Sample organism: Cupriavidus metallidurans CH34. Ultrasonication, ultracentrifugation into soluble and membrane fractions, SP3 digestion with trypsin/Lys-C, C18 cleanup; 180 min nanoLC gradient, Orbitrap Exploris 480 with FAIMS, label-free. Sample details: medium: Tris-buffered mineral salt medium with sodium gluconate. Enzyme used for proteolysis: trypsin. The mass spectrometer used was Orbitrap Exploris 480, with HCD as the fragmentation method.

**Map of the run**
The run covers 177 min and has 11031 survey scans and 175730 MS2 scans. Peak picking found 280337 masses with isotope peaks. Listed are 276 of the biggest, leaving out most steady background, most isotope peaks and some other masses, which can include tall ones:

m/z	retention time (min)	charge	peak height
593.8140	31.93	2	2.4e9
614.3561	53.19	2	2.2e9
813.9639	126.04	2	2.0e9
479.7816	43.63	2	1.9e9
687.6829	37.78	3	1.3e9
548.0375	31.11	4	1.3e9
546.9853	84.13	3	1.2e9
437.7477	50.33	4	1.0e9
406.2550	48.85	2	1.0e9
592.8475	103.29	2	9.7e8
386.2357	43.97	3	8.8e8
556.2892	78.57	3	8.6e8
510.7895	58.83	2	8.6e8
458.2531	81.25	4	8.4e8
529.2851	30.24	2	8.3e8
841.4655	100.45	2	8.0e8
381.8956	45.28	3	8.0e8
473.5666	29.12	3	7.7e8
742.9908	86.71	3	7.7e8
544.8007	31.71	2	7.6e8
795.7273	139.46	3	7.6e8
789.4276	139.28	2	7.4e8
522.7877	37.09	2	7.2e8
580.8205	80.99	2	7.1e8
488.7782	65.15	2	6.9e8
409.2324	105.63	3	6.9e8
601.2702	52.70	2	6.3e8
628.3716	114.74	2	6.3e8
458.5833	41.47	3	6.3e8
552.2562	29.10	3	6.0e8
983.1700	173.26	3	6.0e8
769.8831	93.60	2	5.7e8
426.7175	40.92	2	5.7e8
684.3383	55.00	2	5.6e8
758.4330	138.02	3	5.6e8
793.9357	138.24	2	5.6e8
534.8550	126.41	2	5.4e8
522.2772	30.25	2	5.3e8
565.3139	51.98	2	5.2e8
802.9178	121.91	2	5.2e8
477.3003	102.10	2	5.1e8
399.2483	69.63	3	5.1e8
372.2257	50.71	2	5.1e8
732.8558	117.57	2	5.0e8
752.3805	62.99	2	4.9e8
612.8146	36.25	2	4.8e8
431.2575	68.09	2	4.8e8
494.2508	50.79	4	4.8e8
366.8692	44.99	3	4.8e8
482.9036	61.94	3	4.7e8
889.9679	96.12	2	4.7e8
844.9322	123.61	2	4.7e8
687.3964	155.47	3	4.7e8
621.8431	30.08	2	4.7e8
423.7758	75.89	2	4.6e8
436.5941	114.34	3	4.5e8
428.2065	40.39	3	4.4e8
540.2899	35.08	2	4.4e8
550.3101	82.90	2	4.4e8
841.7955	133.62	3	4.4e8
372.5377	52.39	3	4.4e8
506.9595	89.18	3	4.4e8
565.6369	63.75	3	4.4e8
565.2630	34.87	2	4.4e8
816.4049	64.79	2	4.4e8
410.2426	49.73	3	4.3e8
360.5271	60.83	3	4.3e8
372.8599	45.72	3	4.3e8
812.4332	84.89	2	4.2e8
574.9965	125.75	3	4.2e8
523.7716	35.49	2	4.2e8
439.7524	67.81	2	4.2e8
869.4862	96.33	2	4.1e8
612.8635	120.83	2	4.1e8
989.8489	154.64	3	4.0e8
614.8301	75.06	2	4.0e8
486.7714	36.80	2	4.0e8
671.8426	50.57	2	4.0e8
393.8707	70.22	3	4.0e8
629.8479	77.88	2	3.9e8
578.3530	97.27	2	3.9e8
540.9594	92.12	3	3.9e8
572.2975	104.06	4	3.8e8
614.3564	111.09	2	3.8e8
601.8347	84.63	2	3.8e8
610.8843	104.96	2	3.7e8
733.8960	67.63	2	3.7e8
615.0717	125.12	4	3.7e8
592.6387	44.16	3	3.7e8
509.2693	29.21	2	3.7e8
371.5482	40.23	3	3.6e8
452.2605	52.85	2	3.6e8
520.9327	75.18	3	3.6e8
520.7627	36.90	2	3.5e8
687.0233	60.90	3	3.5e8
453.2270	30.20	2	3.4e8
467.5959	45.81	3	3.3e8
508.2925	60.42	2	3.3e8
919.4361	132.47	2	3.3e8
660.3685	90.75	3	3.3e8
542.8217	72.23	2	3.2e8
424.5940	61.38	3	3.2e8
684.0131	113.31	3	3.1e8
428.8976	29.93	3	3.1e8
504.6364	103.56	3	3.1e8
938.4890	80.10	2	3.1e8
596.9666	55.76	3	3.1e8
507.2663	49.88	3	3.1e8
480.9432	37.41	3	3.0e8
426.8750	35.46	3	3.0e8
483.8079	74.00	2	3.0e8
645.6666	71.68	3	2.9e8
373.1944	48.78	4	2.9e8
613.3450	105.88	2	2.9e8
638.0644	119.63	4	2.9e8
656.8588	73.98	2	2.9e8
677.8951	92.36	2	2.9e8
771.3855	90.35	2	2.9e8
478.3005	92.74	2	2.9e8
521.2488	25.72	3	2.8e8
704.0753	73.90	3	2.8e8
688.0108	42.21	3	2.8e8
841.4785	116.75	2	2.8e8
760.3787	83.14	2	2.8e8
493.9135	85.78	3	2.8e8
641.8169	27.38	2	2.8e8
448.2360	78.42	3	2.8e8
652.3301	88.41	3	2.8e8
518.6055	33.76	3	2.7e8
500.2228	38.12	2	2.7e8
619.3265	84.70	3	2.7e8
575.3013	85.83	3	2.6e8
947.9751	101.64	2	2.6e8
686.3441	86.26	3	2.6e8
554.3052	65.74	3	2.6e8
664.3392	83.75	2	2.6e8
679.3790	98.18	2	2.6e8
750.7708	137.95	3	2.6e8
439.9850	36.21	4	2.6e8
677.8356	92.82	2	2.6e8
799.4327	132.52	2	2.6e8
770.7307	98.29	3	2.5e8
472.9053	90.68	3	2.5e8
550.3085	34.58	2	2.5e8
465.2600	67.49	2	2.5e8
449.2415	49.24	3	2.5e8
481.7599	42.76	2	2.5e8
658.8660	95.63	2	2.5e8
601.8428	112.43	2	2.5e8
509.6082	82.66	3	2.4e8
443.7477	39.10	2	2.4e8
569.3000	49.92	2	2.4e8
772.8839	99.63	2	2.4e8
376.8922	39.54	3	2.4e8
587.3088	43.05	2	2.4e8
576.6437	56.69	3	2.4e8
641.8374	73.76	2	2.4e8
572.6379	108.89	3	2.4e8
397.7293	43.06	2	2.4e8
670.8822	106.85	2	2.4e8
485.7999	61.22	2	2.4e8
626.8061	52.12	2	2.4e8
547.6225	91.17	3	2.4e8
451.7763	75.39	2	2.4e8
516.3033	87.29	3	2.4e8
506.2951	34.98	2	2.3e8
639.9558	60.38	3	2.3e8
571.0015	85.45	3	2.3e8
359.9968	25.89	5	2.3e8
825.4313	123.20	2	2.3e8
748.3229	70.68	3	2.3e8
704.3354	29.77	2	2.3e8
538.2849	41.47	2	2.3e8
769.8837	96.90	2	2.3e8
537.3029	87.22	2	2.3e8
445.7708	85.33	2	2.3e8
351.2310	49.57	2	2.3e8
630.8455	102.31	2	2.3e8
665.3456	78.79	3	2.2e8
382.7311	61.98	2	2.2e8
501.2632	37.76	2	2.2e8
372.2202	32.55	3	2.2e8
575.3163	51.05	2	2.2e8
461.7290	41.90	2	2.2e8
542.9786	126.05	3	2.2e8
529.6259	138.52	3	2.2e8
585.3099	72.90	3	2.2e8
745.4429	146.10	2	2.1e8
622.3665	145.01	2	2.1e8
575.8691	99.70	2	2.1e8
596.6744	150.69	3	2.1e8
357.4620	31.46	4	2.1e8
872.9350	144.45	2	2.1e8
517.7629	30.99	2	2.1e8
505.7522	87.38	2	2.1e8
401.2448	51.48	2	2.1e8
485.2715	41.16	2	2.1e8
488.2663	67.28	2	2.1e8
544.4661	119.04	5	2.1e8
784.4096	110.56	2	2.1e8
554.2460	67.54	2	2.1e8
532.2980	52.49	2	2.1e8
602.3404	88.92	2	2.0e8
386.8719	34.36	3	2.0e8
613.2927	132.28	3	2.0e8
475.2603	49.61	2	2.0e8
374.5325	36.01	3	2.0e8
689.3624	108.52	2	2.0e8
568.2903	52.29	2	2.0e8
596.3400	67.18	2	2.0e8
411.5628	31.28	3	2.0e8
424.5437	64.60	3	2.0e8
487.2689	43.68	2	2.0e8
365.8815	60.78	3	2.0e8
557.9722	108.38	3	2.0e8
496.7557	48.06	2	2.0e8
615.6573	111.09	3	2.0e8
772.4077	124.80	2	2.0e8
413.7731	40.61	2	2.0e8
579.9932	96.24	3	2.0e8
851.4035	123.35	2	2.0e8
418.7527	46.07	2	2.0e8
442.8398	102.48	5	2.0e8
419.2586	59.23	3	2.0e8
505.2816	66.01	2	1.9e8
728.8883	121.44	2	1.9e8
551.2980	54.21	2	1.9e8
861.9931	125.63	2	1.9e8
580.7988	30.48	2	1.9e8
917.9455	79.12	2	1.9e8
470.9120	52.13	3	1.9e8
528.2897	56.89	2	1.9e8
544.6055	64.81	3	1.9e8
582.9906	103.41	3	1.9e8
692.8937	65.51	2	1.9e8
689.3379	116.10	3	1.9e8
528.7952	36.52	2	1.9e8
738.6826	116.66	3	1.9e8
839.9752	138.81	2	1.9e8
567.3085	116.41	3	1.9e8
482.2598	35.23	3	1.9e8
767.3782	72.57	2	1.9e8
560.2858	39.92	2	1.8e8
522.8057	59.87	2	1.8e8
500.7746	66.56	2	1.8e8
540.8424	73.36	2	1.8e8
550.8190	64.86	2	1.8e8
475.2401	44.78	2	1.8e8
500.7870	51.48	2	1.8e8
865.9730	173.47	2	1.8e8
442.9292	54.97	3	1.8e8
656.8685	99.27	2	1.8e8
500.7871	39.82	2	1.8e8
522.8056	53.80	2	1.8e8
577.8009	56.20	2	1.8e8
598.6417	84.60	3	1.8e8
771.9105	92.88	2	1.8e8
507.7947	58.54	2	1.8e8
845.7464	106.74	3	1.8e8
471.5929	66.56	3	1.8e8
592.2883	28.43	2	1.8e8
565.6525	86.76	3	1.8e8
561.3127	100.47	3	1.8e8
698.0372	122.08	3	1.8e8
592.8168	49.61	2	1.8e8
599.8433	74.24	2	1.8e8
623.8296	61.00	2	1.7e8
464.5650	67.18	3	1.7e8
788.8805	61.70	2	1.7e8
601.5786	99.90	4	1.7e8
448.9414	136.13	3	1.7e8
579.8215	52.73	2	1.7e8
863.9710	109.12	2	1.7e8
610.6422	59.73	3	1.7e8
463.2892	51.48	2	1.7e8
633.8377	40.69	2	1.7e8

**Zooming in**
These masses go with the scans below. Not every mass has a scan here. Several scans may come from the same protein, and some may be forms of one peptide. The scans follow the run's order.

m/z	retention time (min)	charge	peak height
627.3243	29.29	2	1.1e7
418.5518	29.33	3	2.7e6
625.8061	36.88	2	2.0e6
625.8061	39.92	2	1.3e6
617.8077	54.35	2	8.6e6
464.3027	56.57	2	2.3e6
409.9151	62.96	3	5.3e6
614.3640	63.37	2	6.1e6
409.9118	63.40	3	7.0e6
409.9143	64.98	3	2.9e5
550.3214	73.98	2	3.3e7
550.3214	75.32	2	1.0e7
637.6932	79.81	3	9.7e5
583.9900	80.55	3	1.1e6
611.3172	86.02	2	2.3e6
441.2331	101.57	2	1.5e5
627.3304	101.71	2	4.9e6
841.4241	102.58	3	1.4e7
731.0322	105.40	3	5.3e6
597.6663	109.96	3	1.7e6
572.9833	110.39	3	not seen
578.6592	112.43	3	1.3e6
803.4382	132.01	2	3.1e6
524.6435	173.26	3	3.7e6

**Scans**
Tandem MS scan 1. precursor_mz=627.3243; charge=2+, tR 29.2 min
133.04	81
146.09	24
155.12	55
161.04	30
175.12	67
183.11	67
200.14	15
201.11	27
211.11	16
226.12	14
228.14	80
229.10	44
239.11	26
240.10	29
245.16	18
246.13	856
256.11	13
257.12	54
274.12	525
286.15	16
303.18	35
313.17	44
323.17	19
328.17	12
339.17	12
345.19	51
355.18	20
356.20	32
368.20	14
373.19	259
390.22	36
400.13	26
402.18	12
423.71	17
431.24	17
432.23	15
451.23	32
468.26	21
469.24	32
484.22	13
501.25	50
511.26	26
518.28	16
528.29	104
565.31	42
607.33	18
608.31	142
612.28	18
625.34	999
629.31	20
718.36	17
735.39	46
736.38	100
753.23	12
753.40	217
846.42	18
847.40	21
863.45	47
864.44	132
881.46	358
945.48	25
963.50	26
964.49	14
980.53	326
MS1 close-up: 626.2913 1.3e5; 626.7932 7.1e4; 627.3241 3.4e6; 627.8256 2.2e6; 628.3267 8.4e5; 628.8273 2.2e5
Ion assignments: 175.12 is y1 +R, 303.18 is y2 +Q, 431.24 is y3 +Q, 528.29 is y4 +P, 625.34 is y5 +P, 313.17 is y5++, 753.40 is y6 +Q, 881.46 is y7 +Q, 980.53 is y8 +V, 274.12 is b2 +C[Carbamidomethyl]L, 373.19 is b3 +V, 501.25 is b4 +Q, 629.31 is b5 +Q, 286.15 is y2-NH3, 511.26 is y4-NH3, 608.31 is y5-NH3, 736.38 is y6-NH3, 864.44 is y7-NH3, 963.50 is y8-NH3, 256.11 is b2-H2O, 355.18 is b3-H2O, 484.22 is b4-NH3, 612.28 is b5-NH3, 133.04 is a1, 246.13 is a2, 345.19 is a3, 200.14 is internal VQ-CO, 226.12 is internal QP, 228.14 is internal VQ, 257.12 is internal QQ, 323.17 is internal QPP, 451.23 is internal QQPP
Putative peptide: C[Carbamidomethyl]LVQQPPQQR (confidence 0.99)
Source protein: Probable cytosol aminopeptidase (pepA, Q1LJJ6)

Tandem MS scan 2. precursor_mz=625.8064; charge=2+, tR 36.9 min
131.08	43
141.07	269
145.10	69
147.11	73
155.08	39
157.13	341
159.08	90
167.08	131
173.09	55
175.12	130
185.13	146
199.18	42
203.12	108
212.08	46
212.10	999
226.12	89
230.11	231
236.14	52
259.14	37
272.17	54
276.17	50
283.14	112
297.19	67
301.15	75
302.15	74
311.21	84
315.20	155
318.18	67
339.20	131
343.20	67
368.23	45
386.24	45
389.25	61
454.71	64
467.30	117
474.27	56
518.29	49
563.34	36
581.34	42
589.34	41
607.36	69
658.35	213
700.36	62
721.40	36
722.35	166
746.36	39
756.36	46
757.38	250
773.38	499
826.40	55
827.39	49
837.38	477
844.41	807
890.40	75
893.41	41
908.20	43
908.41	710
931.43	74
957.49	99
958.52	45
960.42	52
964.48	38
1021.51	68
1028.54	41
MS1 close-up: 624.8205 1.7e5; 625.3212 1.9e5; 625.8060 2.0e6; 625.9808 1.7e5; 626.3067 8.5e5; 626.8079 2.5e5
Ion assignments: 175.12 is y1 +R, 276.17 is y2 +T, 389.25 is y3 +L, 518.29 is y4 +E, 722.35 is y6 +GM[Oxidation], 837.38 is y7 +N[Deamidated], 908.41 is y8 +A, 454.71 is y8++, 1021.51 is y9 +I, 159.08 is b2 +GT, 230.11 is b3 +A, 343.20 is b4 +I, 259.14 is y2-NH3, 658.35 is y6-CH4SO, 773.38 is y7-CH4SO, 844.41 is y8-CH4SO, 890.40 is y8-H2O, 1028.54 is y10-CH4SO, 141.07 is b2-H2O, 212.10 is b3-H2O, 131.08 is a2, 315.20 is a4, 145.10 is internal TA-CO, 155.08 is internal TA-H2O, 157.13 is internal AI-CO, 173.09 is internal TA, 185.13 is internal AI
Putative peptide: GTAIAN[Deamidated]GM[Oxidation]ELTR (confidence 0.99)
Source protein: Probable cytosol aminopeptidase (pepA, Q1LJJ6)

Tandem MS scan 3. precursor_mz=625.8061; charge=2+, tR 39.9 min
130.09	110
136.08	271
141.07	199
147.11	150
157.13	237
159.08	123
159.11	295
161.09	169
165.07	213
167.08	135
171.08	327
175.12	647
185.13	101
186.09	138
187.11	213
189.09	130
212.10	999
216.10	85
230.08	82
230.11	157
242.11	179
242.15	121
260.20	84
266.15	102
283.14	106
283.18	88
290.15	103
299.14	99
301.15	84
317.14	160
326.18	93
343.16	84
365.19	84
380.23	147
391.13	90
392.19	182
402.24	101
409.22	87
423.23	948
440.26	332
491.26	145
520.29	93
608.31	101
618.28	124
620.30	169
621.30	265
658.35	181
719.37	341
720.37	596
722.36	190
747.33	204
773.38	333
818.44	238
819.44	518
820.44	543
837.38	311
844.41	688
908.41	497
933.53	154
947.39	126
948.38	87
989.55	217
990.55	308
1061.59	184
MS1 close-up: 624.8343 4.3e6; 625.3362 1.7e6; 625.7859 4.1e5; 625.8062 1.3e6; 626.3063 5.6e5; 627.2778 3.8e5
The same precursor as scan 2, but 3 min later. Shared peaks include scan 2's b2, b3, y1, y7 and y8.
Ion assignments: 175.12 is y1 +R, 837.38 is y7, 908.41 is y8 +A, 159.08 is b2 +GT, 230.11 is b3 +A, 658.35 is y6-CH4SO, 773.38 is y7-CH4SO, 844.41 is y8-CH4SO, 141.07 is b2-H2O, 212.10 is b3-H2O, 391.13 is internal AN[Deamidated]GM[Oxidation]
Putative peptide: GTAIAN[Deamidated]GM[Oxidation]ELTR (confidence 0.99)
Source protein: Probable cytosol aminopeptidase (pepA, Q1LJJ6)

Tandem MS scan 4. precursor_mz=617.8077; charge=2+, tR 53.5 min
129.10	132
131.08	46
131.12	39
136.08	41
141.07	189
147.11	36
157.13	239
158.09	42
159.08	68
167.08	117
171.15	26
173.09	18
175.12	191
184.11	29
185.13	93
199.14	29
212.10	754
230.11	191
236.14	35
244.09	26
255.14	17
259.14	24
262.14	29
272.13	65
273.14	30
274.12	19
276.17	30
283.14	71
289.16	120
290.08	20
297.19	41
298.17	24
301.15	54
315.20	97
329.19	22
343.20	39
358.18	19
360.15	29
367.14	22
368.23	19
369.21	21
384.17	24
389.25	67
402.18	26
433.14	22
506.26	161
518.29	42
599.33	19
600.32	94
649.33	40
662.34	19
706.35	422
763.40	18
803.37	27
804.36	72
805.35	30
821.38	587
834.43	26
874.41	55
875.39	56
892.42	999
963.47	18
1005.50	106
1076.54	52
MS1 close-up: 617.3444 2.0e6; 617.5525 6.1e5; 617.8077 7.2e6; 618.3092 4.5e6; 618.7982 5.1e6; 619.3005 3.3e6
Relative to scan 3, the neutral mass is about 16.00 Da lighter. Shared peaks include scan 3's b2, b3 and y1. Shifted by that mass: that scan's y7 to 821.38, y8 to 892.42.
Ion assignments: 175.12 is y1 +R, 276.17 is y2 +T, 389.25 is y3 +L, 518.29 is y4 +E, 649.33 is y5 +M, 706.35 is y6 +G, 821.38 is y7 +N[Deamidated], 892.42 is y8 +A, 1005.50 is y9 +I, 1076.54 is y10 +A, 159.08 is b2 +GT, 230.11 is b3 +A, 343.20 is b4 +I, 158.09 is y1-NH3, 259.14 is y2-NH3, 803.37 is y7-H2O, 804.36 is y7-NH3, 874.41 is y8-H2O, 875.39 is y8-NH3, 141.07 is b2-H2O, 212.10 is b3-H2O, 131.08 is a2, 315.20 is a4, 157.13 is internal AI-CO, 173.09 is internal TA, 185.13 is internal AI, 244.09 is internal AN[Deamidated]G, 433.14 is internal N[Deamidated]GME
Putative peptide: GTAIAN[Deamidated]GMELTR (confidence 0.99)
Source protein: Probable cytosol aminopeptidase (pepA, Q1LJJ6)

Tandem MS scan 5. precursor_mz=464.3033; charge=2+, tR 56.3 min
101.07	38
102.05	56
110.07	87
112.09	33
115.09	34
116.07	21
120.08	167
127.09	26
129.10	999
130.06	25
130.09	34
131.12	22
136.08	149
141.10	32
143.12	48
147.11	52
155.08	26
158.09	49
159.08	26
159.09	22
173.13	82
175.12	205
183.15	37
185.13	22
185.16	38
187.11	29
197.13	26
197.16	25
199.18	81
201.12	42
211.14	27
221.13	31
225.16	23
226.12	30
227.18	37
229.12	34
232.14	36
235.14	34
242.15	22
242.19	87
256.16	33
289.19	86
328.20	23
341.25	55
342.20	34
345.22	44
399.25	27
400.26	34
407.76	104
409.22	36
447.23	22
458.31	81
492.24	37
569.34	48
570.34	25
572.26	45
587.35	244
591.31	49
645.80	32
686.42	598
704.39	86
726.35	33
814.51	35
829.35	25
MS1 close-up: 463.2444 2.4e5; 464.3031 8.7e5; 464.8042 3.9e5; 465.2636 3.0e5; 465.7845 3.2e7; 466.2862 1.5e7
Ion assignments: 175.12 is y1 +R, 232.14 is y2 +G, 345.22 is y3 +L, 458.31 is y4 +I, 587.35 is y5 +E, 686.42 is y6 +V, 814.51 is y7 +K, 407.76 is y7++, 242.19 is b2 +LK, 341.25 is b3 +V, 158.09 is y1-NH3, 328.20 is y3-NH3, 569.34 is y5-H2O, 399.25 is y7-NH3++, 225.16 is b2-NH3, 342.20 is internal VEI, 102.05 is immonium E, 112.09 is immonium R-NH3
Putative peptide: LKVEILGR (confidence 0.99)
Source protein: Probable cytosol aminopeptidase (pepA, Q1LJJ6)

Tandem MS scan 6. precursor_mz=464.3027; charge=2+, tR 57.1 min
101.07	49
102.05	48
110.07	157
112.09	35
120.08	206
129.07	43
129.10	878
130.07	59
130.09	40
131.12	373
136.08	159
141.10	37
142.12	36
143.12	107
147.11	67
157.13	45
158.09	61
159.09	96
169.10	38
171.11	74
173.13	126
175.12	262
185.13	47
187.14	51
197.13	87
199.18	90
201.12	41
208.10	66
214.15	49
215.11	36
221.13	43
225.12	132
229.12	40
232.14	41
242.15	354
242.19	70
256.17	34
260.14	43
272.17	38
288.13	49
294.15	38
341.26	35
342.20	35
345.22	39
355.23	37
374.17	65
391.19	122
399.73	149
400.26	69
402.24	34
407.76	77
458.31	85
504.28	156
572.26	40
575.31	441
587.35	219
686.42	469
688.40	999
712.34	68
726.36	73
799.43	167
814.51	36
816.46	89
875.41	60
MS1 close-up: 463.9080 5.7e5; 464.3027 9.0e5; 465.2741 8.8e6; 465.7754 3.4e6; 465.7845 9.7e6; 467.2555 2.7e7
The same precursor as scan 5. Shared peaks include that scan's y1, y2, y3, y4, y5, y6, y7 and y7++.
Ion assignments: 175.12 is y1 +R, 232.14 is y2 +G, 345.22 is y3 +L, 458.31 is y4 +I, 587.35 is y5 +E, 686.42 is y6 +V, 814.51 is y7 +K, 407.76 is y7++, 242.19 is b2 +LK, 341.26 is b3 +V, 158.09 is y1-NH3, 215.11 is y2-NH3, 102.05 is immonium E, 112.09 is immonium R-NH3
Putative peptide: LKVEILGR (confidence 0.99)
Source protein: Probable cytosol aminopeptidase (pepA, Q1LJJ6)
Probable second peptide in the scan: LQLALSER, 2+, precursor 465.27. Ions: 242.15 is b2, 355.23 is b3, 391.19 is y3, 504.28 is y4, 575.31 is y5, 688.40 is y6, 816.46 is y7

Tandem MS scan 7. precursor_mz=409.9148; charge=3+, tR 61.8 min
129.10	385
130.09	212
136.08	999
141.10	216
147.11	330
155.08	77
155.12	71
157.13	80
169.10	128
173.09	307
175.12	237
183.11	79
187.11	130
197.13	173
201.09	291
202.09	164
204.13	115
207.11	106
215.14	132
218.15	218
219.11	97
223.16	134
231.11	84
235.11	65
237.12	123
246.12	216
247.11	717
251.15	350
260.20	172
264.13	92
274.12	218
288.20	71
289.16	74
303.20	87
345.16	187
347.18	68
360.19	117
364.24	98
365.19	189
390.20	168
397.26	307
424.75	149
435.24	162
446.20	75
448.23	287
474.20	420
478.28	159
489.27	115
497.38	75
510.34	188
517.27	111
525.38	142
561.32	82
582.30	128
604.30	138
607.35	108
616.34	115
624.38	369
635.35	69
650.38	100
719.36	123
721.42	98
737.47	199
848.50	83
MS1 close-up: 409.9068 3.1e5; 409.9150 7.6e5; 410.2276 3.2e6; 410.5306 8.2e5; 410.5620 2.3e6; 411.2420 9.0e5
Ion assignments: 147.11 is y1 +K, 218.15 is y2 +A, 390.20 is y4 +GD, 489.27 is y5 +V, 604.30 is y6 +D, 525.38 is b5, 129.10 is y1-H2O, 130.09 is y1-NH3, 435.24 is y9-H2O++, 497.38 is a5
Putative peptide: KIVLAVDVGDAK (confidence 0.90)
Source protein: Probable cytosol aminopeptidase (pepA, Q1LJJ6)
Probable second peptide in the scan: QYAEINLHLK, 3+, precursor 410.23. Ions: 260.20 is y2, 397.26 is y3, 510.34 is y4, 624.38 is y5, 737.47 is y6

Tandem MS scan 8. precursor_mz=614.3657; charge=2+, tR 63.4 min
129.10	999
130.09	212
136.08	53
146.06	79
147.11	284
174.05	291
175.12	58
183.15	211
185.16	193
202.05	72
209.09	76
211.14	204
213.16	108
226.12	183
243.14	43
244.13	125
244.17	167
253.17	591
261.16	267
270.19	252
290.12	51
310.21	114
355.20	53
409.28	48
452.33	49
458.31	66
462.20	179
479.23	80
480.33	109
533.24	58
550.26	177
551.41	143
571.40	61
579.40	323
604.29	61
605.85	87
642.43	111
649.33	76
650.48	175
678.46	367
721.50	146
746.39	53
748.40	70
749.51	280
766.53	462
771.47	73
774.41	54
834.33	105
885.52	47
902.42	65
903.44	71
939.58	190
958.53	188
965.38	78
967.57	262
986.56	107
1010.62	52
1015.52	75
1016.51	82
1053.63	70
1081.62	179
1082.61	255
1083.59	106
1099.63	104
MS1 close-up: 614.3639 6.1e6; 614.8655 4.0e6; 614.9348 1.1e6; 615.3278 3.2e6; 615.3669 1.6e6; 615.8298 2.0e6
Ion assignments: 147.11 is y1 +K, 604.29 is y6, 774.41 is y8 +AV, 986.56 is y10 +VL, 1099.63 is y11 +I, 1081.62 is b11, 129.10 is y1-H2O, 130.09 is y1-NH3, 1082.61 is y11-NH3, 1053.63 is a11, 605.85 is prec-NH3++
Putative peptide: KIVLAVDVGDAK (confidence 0.90)
Source protein: Probable cytosol aminopeptidase (pepA, Q1LJJ6)

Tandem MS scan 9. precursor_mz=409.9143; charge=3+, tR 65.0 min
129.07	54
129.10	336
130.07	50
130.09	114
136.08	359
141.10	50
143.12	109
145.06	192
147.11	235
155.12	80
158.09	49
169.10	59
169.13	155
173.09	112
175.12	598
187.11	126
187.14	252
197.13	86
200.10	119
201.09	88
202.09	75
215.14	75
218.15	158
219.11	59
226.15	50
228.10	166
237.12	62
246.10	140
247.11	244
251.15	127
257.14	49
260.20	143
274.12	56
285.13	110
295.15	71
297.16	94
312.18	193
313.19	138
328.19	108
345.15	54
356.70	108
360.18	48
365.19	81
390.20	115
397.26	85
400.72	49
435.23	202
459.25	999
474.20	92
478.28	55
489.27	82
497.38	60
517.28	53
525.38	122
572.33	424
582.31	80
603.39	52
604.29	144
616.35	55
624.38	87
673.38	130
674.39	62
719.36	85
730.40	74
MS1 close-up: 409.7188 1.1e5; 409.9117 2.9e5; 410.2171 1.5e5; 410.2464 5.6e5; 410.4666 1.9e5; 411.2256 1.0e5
The same precursor as scan 7, but 3 min later. Shared peaks include scan 7's b5, y1, y2, y4, y5 and y6.
Ion assignments: 147.11 is y1 +K, 218.15 is y2 +A, 390.20 is y4 +GD, 489.27 is y5 +V, 604.29 is y6 +D, 525.38 is b5, 129.10 is y1-H2O, 130.09 is y1-NH3, 497.38 is a5
Putative peptide: KIVLAVDVGDAK (confidence 0.90)
Source protein: Probable cytosol aminopeptidase (pepA, Q1LJJ6)

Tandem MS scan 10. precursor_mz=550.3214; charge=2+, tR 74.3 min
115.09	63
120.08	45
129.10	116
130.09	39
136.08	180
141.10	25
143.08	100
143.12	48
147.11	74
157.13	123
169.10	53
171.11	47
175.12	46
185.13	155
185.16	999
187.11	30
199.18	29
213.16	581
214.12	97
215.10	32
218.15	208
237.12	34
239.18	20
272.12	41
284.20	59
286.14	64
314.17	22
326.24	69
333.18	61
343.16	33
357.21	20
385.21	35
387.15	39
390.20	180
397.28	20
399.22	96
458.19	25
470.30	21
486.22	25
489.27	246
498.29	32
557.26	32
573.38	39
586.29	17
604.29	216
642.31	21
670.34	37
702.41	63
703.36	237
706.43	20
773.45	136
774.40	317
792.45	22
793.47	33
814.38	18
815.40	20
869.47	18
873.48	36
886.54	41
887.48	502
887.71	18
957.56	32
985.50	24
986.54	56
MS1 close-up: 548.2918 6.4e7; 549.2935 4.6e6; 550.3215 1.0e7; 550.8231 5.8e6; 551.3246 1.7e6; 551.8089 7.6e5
Relative to scan 8, the neutral mass is about 128.09 Da lighter. The peaks in common include that scan's y1, y6, y8 and y10.
Ion assignments: 147.11 is y1 +K, 218.15 is y2 +A, 333.18 is y3 +D, 390.20 is y4 +G, 489.27 is y5 +V, 604.29 is y6 +D, 703.36 is y7 +V, 774.40 is y8 +A, 887.48 is y9 +L, 986.54 is y10 +V, 213.16 is b2 +IV, 326.24 is b3 +L, 397.28 is b4 +A, 129.10 is y1-H2O, 130.09 is y1-NH3, 586.29 is y6-H2O, 869.47 is y9-H2O, 185.16 is a2, 143.12 is internal AV-CO, 171.11 is internal AV, 187.11 is internal VD-CO, 215.10 is internal VD, 272.12 is internal DVG, 284.20 is internal VLA, 286.14 is internal AVD, 314.17 is internal VDV, 343.16 is internal VGDA, 385.21 is internal AVDV, 387.15 is internal DVGD, 399.22 is internal LAVD
Putative peptide: IVLAVDVGDAK (confidence 0.99)
Source protein: Probable cytosol aminopeptidase (pepA, Q1LJJ6)

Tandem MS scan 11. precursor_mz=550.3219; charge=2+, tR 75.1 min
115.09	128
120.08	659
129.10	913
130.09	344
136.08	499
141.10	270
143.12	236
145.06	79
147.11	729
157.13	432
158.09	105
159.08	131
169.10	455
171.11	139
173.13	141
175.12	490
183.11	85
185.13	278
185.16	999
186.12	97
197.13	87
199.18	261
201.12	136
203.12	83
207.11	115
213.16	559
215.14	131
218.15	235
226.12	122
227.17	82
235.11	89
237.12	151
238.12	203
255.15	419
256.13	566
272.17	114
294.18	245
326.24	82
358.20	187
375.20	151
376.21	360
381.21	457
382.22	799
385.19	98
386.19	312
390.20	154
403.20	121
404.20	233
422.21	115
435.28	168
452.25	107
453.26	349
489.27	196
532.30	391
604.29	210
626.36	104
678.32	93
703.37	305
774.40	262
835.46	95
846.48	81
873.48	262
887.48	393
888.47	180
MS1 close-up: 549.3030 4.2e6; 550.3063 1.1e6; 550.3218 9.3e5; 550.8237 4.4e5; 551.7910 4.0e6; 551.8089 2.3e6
Same precursor as scan 10. The peaks in common include that scan's y1, y2, y4, y5, y6, y7, y8 and y9.
Ion assignments: 147.11 is y1 +K, 218.15 is y2 +A, 390.20 is y4 +GD, 489.27 is y5 +V, 604.29 is y6 +D, 703.37 is y7 +V, 774.40 is y8 +A, 887.48 is y9 +L, 213.16 is b2 +IV, 326.24 is b3 +L, 129.10 is y1-H2O, 130.09 is y1-NH3, 201.12 is y2-NH3, 185.16 is a2
Putative peptide: IVLAVDVGDAK (confidence 0.99)
Source protein: Probable cytosol aminopeptidase (pepA, Q1LJJ6)

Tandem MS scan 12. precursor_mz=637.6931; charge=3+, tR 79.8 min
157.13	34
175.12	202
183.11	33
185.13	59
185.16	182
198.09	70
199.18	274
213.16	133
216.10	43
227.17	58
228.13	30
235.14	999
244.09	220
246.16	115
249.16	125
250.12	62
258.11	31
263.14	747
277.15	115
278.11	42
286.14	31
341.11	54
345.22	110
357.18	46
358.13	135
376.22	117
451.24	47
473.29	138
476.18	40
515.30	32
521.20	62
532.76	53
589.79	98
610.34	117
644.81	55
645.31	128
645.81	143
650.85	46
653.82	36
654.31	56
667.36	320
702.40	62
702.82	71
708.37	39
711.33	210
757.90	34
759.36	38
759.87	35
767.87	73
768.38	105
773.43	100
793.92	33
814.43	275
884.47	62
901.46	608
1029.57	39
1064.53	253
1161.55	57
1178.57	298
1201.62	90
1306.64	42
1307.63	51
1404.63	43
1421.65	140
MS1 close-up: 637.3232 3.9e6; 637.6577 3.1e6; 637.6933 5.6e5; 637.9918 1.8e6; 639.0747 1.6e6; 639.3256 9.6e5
Ion assignments: 175.12 is y1 +R, 345.22 is y3 +AV, 702.40 is y7, 773.43 is y8 +A, 1029.57 is y10 +AK[Carbamidomethyl], 515.30 is y10++, 1201.62 is y12 +GD, 650.85 is y13++ +V, 708.37 is y14++ +D, 757.90 is y15++ +V, 213.16 is b2 +IV, 185.16 is a2
Putative peptide: IVLAVDVGDAK[Carbamidomethyl]AASQAAVR (confidence 0.40)
Source protein: Probable cytosol aminopeptidase (pepA, Q1LJJ6), if the peptide is right

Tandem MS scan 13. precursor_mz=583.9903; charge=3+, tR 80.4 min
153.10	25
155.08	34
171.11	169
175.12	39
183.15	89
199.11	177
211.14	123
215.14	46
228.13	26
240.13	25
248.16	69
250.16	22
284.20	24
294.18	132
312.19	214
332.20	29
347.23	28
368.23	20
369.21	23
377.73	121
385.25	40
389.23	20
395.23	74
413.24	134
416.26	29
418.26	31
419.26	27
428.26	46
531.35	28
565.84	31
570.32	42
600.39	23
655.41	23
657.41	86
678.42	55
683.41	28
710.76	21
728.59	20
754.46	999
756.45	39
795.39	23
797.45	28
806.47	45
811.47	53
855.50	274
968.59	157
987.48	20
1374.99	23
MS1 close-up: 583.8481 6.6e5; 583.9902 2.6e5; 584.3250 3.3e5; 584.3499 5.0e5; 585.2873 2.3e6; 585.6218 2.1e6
Ion assignments: 248.16 is y2 +TK, 347.23 is y3 +V, 418.26 is y4 +A, 531.35 is y5 +L, 678.42 is y6 +F, 806.47 is y8 +GA, 570.32 is b5, 683.41 is b6 +L, 797.45 is b7 +N, 395.23 is y8-NH3++, 240.13 is b2-NH3
Putative peptide: KQIEALNM[Oxidation]GAFLAVTK (confidence 0.90)
Source protein: Probable cytosol aminopeptidase (pepA, Q1LJJ6)
Probable second peptide in the scan: TPLTPGALAGIR, 2+, precursor 583.85. Ions: 175.12 is y1, 199.11 is b2, 312.19 is b3, 413.24 is b4, 416.26 is y4, 657.41 is y7, 754.46 is y8, 855.50 is y9, 968.59 is y10

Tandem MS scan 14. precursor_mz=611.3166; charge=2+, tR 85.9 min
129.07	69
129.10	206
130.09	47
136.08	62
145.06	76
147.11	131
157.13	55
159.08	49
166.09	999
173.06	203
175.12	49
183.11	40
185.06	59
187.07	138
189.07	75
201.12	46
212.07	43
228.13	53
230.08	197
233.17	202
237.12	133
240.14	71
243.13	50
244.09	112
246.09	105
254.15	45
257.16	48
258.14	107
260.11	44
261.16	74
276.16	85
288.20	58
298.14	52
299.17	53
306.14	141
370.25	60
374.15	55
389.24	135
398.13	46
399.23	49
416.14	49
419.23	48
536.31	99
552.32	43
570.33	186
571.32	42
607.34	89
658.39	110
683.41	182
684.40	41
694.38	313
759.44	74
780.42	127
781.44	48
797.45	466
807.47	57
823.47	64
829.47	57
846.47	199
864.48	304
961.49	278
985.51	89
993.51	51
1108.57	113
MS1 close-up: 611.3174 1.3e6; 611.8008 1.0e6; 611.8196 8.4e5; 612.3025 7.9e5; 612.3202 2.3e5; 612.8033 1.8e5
Relative to scan 13, this peptide measures about 528.33 Da lighter. The peaks in common include scan 13's b5, b6 and b7.
Ion assignments: 166.09 is y1 +F, 237.12 is y2 +A, 257.16 is b2 +KQ, 370.25 is b3 +I, 570.33 is b5 +EA, 683.41 is b6 +L, 797.45 is b7 +N, 399.23 is b7++, 985.51 is b9 +MG, 240.14 is b2-NH3, 552.32 is b5-H2O, 780.42 is b7-NH3, 260.11 is internal MGA, 299.17 is internal ALN, 374.15 is internal NMGA
Putative peptide: KQIEALNMGAF (confidence 0.99)
Source protein: Probable cytosol aminopeptidase (pepA, Q1LJJ6)

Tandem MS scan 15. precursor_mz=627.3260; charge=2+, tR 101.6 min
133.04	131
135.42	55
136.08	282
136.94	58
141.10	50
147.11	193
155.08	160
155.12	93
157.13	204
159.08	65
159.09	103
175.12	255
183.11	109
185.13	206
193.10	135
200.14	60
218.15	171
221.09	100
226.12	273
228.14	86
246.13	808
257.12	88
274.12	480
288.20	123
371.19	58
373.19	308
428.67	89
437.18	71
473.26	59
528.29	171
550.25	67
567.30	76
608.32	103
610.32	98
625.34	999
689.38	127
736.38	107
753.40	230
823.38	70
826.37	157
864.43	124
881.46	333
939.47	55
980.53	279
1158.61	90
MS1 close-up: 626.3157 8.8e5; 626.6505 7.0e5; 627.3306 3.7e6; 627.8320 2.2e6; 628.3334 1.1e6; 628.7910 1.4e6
Same precursor as scan 1, but 72 min later. Recurring here: scan 1's b2, b3, y1, y4, y5, y6, y7 and y8.
Ion assignments: 175.12 is y1 +R, 528.29 is y4 +PQQ, 625.34 is y5 +P, 753.40 is y6 +Q, 881.46 is y7 +Q, 980.53 is y8 +V, 274.12 is b2 +C[Carbamidomethyl]L, 373.19 is b3 +V, 608.32 is y5-NH3, 736.38 is y6-NH3, 864.43 is y7-NH3, 133.04 is a1, 246.13 is a2, 226.12 is internal QP, 257.12 is internal QQ
Putative peptide: C[Carbamidomethyl]LVQQPPQQR (confidence 0.99)
Source protein: Probable cytosol aminopeptidase (pepA, Q1LJJ6)

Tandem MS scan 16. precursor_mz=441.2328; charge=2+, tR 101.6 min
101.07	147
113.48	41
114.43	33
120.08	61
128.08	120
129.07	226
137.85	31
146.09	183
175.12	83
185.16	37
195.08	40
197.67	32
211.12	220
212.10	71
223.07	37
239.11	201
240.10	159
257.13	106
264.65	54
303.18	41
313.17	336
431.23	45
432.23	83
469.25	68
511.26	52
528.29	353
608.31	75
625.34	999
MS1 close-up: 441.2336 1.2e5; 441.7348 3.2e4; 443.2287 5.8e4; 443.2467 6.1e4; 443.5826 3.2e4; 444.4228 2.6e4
Compared with scan 1, this peptide measures about 372.18 Da lighter. Recurring here: that scan's y1, y2, y3, y4, y5 and y5++. Moved by the same mass: scan 1's b5 to 257.13 (b2 here).
Ion assignments: 175.12 is y1 +R, 303.18 is y2 +Q, 431.23 is y3 +Q, 528.29 is y4 +P, 264.65 is y4++, 625.34 is y5 +P, 313.17 is y5++, 257.13 is b2 +QQ, 511.26 is y4-NH3, 608.31 is y5-NH3, 239.11 is b2-H2O, 240.10 is b2-NH3, 101.07 is a1, 432.23 is prec-H2O++
Putative peptide: QQPPQQR (confidence 0.99)
Source protein: Probable cytosol aminopeptidase (pepA, Q1LJJ6)

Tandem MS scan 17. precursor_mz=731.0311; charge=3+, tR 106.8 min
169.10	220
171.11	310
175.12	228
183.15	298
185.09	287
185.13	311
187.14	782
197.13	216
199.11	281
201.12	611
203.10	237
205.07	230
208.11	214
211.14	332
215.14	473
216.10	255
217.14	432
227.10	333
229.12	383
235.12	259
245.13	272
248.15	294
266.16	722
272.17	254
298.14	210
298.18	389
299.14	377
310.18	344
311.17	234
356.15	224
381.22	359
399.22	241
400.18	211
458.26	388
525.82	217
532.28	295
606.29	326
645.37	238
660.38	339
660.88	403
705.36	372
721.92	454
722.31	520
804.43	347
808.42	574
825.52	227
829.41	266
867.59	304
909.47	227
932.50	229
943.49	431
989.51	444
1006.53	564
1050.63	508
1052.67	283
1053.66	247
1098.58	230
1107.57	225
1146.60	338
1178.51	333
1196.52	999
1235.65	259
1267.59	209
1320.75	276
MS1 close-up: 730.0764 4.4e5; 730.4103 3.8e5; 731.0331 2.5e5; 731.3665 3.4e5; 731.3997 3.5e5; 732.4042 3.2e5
Ion assignments: 175.12 is y1 +R, 532.28 is y5, 645.37 is y6 +L, 808.42 is y7 +Y, 909.47 is y8 +T, 1006.53 is y9 +P, 1107.57 is y10 +T, 1267.59 is y11 +C[Carbamidomethyl], 229.12 is b2 +DL, 400.18 is b4 +GN, 989.51 is y9-NH3, 201.12 is a2
Putative peptide: DLGNLPSNIC[Carbamidomethyl]TPTYLANTAR (confidence 0.99)
Source protein: Probable cytosol aminopeptidase (pepA, Q1LJJ6)

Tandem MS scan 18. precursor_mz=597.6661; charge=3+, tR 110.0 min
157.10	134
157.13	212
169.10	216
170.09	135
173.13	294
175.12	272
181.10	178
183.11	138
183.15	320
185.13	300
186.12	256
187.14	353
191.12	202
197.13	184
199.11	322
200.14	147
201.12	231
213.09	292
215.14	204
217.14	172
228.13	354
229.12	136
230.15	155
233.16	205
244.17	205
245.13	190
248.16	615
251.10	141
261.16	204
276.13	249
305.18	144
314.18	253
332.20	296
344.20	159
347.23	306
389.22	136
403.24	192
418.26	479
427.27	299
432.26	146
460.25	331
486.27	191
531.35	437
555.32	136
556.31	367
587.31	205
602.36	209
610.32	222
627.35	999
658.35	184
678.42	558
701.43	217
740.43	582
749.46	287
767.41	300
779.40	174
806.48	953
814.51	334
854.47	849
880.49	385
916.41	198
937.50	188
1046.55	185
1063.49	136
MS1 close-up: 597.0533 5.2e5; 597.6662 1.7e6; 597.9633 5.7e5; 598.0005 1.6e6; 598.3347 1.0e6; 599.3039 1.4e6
Against scan 13, this peptide measures about 41.03 Da heavier. The peaks in common include scan 13's y2, y3, y4, y5, y6 and y8.
Ion assignments: 248.16 is y2 +TK, 347.23 is y3 +V, 418.26 is y4 +A, 531.35 is y5 +L, 678.42 is y6 +F, 749.46 is y7 +A, 806.48 is y8 +G, 314.18 is b2 +K[Carbamidomethyl]Q, 427.27 is b3 +I, 556.31 is b4 +E, 627.35 is b5 +A, 740.43 is b6 +L, 854.47 is b7 +N, 230.15 is y2-H2O, 201.12 is y4-NH3++, 460.25 is y9-H2O++, 610.32 is b5-NH3, 157.13 is internal AL-CO, 185.13 is internal AL, 200.14 is internal LN-CO, 228.13 is internal LN, 233.16 is internal FL-CO, 261.16 is internal FL, 276.13 is internal GAF, 332.20 is internal AFL, 389.22 is internal GAFL, 403.24 is internal AFLA
Putative peptide: K[Carbamidomethyl]QIEALNMGAFLAVTK (confidence 0.55) / [Carbamidomethyl]-KQIEALNMGAFLAVTK (confidence 0.35)
Same sequence; the site is what is uncertain.
Source protein: Probable cytosol aminopeptidase (pepA, Q1LJJ6)

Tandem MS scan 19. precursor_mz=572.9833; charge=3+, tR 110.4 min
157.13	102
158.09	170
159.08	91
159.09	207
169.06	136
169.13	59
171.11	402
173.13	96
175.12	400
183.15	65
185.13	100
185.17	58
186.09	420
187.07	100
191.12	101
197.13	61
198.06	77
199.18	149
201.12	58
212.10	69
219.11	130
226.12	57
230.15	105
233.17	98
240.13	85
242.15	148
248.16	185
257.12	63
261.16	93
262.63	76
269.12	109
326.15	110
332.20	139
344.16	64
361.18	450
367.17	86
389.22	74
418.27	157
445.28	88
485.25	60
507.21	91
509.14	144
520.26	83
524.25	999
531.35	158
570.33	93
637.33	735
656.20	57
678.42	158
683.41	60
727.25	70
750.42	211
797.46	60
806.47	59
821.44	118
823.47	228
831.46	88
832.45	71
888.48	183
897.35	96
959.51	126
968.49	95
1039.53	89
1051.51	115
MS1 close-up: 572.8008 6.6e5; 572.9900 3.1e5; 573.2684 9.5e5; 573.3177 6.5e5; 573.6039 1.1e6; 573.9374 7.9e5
Ion assignments: 248.16 is y2 +TK, 418.27 is y4 +AV, 531.35 is y5 +L, 678.42 is y6 +F, 806.47 is y8 +GA, 570.33 is b5, 683.41 is b6 +L, 968.49 is b9 +N[Ammonia-loss]MG, 1039.53 is b10 +A, 520.26 is b10++, 230.15 is y2-H2O, 201.12 is y4-NH3++, 240.13 is b2-NH3
Putative peptide: KQIEALN[Ammonia-loss]MGAFLAVTK (confidence 0.30)
Source protein: Probable cytosol aminopeptidase (pepA, Q1LJJ6), if the peptide is right

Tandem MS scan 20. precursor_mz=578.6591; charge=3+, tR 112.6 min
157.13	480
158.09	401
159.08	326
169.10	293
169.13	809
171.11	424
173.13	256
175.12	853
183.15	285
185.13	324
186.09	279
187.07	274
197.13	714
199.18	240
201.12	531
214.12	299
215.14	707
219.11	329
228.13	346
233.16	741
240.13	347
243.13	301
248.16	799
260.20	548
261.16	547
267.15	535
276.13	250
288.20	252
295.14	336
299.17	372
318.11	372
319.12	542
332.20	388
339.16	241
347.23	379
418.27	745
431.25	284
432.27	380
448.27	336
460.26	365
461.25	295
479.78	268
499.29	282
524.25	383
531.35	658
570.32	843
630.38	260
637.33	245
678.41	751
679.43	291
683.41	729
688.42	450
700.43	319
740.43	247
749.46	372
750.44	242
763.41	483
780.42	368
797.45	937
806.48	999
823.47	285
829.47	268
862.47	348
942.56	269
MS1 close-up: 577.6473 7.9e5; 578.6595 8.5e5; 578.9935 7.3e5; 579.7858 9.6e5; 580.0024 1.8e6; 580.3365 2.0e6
Relative to scan 13, the neutral mass is about 15.99 Da lighter. Shared peaks include scan 13's b6, b7, y2, y3, y4, y5, y6 and y8.
Ion assignments: 248.16 is y2 +TK, 347.23 is y3 +V, 418.27 is y4 +A, 531.35 is y5 +L, 678.41 is y6 +F, 749.46 is y7 +A, 806.48 is y8 +G, 499.29 is b4, 570.32 is b5 +A, 683.41 is b6 +L, 797.45 is b7 +N, 201.12 is y4-NH3++, 460.26 is y9-H2O++, 240.13 is b2-NH3, 780.42 is b7-NH3, 276.13 is internal GAF, 299.17 is internal ALN
Putative peptide: KQIEALNMGAFLAVTK (confidence 0.99)
Source protein: Probable cytosol aminopeptidase (pepA, Q1LJJ6)

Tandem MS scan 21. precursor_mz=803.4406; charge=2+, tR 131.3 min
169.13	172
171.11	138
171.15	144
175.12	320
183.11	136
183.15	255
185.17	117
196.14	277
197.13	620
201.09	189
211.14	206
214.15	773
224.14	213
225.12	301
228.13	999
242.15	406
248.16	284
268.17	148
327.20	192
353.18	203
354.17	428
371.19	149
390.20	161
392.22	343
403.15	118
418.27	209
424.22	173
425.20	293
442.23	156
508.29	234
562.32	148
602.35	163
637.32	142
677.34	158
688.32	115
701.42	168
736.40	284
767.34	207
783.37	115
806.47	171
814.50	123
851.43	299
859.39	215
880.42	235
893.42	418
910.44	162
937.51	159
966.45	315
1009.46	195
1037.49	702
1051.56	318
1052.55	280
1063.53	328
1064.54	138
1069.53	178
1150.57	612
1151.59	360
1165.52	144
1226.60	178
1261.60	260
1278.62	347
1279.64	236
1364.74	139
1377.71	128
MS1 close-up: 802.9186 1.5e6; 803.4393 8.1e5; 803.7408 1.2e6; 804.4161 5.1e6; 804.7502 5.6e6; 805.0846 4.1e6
Compared with scan 20, the neutral mass is about 128.09 Da lighter. The peaks in common include scan 20's y2, y4 and y8. Moved by the same mass: that scan's b4 to 371.19 (b3 here), b5 to 442.23 (b4 here).
Ion assignments: 248.16 is y2 +TK, 418.27 is y4 +AV, 806.47 is y8, 937.51 is y9 +M, 1051.56 is y10 +N, 1364.74 is y13 +EAL, 242.15 is b2 +QI, 371.19 is b3 +E, 442.23 is b4 +A, 224.14 is b2-H2O, 225.12 is b2-NH3, 353.18 is b3-H2O, 354.17 is b3-NH3, 424.22 is b4-H2O, 425.20 is b4-NH3, 783.37 is b7-NH3, 910.44 is b9-H2O, 214.15 is a2
Putative peptide: QIEALNMGAFLAVTK (confidence 0.99)
Source protein: Probable cytosol aminopeptidase (pepA, Q1LJJ6)
Probable second peptide in the scan: VAEHGSGELESSVDSLIVVLNEK, 3+, precursor 804.42. Ions: 171.11 is b2, 390.20 is y3, 602.35 is y5, 701.42 is y6, 814.50 is y7, 880.42 is b9, 1009.46 is b10

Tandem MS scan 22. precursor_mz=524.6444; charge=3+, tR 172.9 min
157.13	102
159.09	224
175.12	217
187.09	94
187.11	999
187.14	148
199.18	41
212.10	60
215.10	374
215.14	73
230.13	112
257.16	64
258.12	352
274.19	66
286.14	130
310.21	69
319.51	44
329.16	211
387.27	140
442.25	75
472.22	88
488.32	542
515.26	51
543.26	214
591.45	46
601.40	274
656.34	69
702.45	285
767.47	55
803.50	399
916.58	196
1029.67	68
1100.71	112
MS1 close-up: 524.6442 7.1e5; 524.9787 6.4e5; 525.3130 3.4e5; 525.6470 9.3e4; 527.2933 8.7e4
Ion assignments: 175.12 is y1 +R, 274.19 is y2 +V, 387.27 is y3 +L, 488.32 is y4 +T, 601.40 is y5 +I, 702.45 is y6 +T, 803.50 is y7 +T, 916.58 is y8 +I, 1029.67 is y9 +I, 1100.71 is y10 +A, 215.10 is b2 +DV, 286.14 is b3 +A, 472.22 is b4 +W, 543.26 is b5 +A, 656.34 is b6 +I, 257.16 is y2-NH3, 187.11 is a2, 187.14 is internal IT-CO, 215.14 is internal IT, 230.13 is internal AW-CO, 258.12 is internal AW, 329.16 is internal AWA, 442.25 is internal AWAI, 159.09 is immonium W
Putative peptide: DVAWAIITTITLVR (confidence 0.99)
Source protein: Probable cytosol aminopeptidase (pepA, Q1LJJ6)

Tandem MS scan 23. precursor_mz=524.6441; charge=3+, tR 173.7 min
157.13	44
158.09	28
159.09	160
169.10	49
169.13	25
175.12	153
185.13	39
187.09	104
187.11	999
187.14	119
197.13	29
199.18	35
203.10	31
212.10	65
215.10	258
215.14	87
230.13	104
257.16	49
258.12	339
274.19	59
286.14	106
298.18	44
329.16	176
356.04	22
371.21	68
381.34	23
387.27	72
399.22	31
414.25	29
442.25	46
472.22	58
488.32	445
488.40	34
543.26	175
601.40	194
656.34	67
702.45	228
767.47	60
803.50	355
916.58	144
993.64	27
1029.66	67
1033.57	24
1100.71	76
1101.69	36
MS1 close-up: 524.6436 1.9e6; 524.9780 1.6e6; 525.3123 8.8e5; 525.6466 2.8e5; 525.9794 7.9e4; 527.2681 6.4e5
The same precursor as scan 22. Shared peaks include that scan's y3, y4, y5, y6, y7, y8, y9 and y10.
Ion assignments: 175.12 is y1 +R, 274.19 is y2 +V, 387.27 is y3 +L, 488.32 is y4 +T, 601.40 is y5 +I, 702.45 is y6 +T, 803.50 is y7 +T, 916.58 is y8 +I, 1029.66 is y9 +I, 1100.71 is y10 +A, 215.10 is b2 +DV, 286.14 is b3 +A, 472.22 is b4 +W, 543.26 is b5 +A, 656.34 is b6 +I, 158.09 is y1-NH3, 257.16 is y2-NH3, 187.11 is a2, 157.13 is internal AI-CO, 185.13 is internal AI, 187.14 is internal IT-CO, 197.13 is internal IT-H2O, 203.10 is internal TT, 215.14 is internal IT, 230.13 is internal AW-CO, 258.12 is internal AW, 329.16 is internal AWA, 371.21 is internal WAI, 442.25 is internal AWAI, 159.09 is immonium W
Putative peptide: DVAWAIITTITLVR (confidence 0.99)
Source protein: Probable cytosol aminopeptidase (pepA, Q1LJJ6)

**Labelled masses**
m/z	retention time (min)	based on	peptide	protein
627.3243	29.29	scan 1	C[Carbamidomethyl]LVQQPPQQR	pepA
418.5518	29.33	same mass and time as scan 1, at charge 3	C[Carbamidomethyl]LVQQPPQQR	pepA
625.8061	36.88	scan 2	GTAIAN[Deamidated]GM[Oxidation]ELTR	pepA
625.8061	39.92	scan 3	GTAIAN[Deamidated]GM[Oxidation]ELTR	pepA
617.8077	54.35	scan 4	GTAIAN[Deamidated]GMELTR	pepA
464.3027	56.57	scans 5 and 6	LKVEILGR	pepA
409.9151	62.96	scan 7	KIVLAVDVGDAK	pepA
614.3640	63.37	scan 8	KIVLAVDVGDAK	pepA
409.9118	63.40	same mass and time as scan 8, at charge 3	KIVLAVDVGDAK	pepA
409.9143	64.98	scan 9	KIVLAVDVGDAK	pepA
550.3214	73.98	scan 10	IVLAVDVGDAK	pepA
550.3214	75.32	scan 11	IVLAVDVGDAK	pepA
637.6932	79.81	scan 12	IVLAVDVGDAK[Carbamidomethyl]AASQAAVR (only a guess)	pepA, if the peptide is right
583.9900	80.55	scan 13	KQIEALNM[Oxidation]GAFLAVTK	pepA
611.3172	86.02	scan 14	KQIEALNMGAF	pepA
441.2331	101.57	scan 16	QQPPQQR	pepA
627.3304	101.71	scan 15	C[Carbamidomethyl]LVQQPPQQR	pepA
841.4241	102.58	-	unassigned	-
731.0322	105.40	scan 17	DLGNLPSNIC[Carbamidomethyl]TPTYLANTAR	pepA
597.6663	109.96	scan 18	K[Carbamidomethyl]QIEALNMGAFLAVTK (site uncertain)	pepA
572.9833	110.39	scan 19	KQIEALN[Ammonia-loss]MGAFLAVTK (only a guess)	pepA, if the peptide is right
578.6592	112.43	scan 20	KQIEALNMGAFLAVTK	pepA
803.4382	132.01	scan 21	QIEALNMGAFLAVTK	pepA
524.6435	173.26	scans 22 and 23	DVAWAIITTITLVR	pepA

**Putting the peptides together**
- Scans 1, 2, 3, 4, 5, 6, 7, 8, 9, 10, 11, 13, 14, 15, 16, 17, 18, 20, 21, 22 and 23: 11 peptides of Probable cytosol aminopeptidase (pepA, Q1LJJ6). These scans cover residues 119-142, 172-183, 192-223 and 231-254 of its 510 residues. Scans 12 and 19 may belong here too.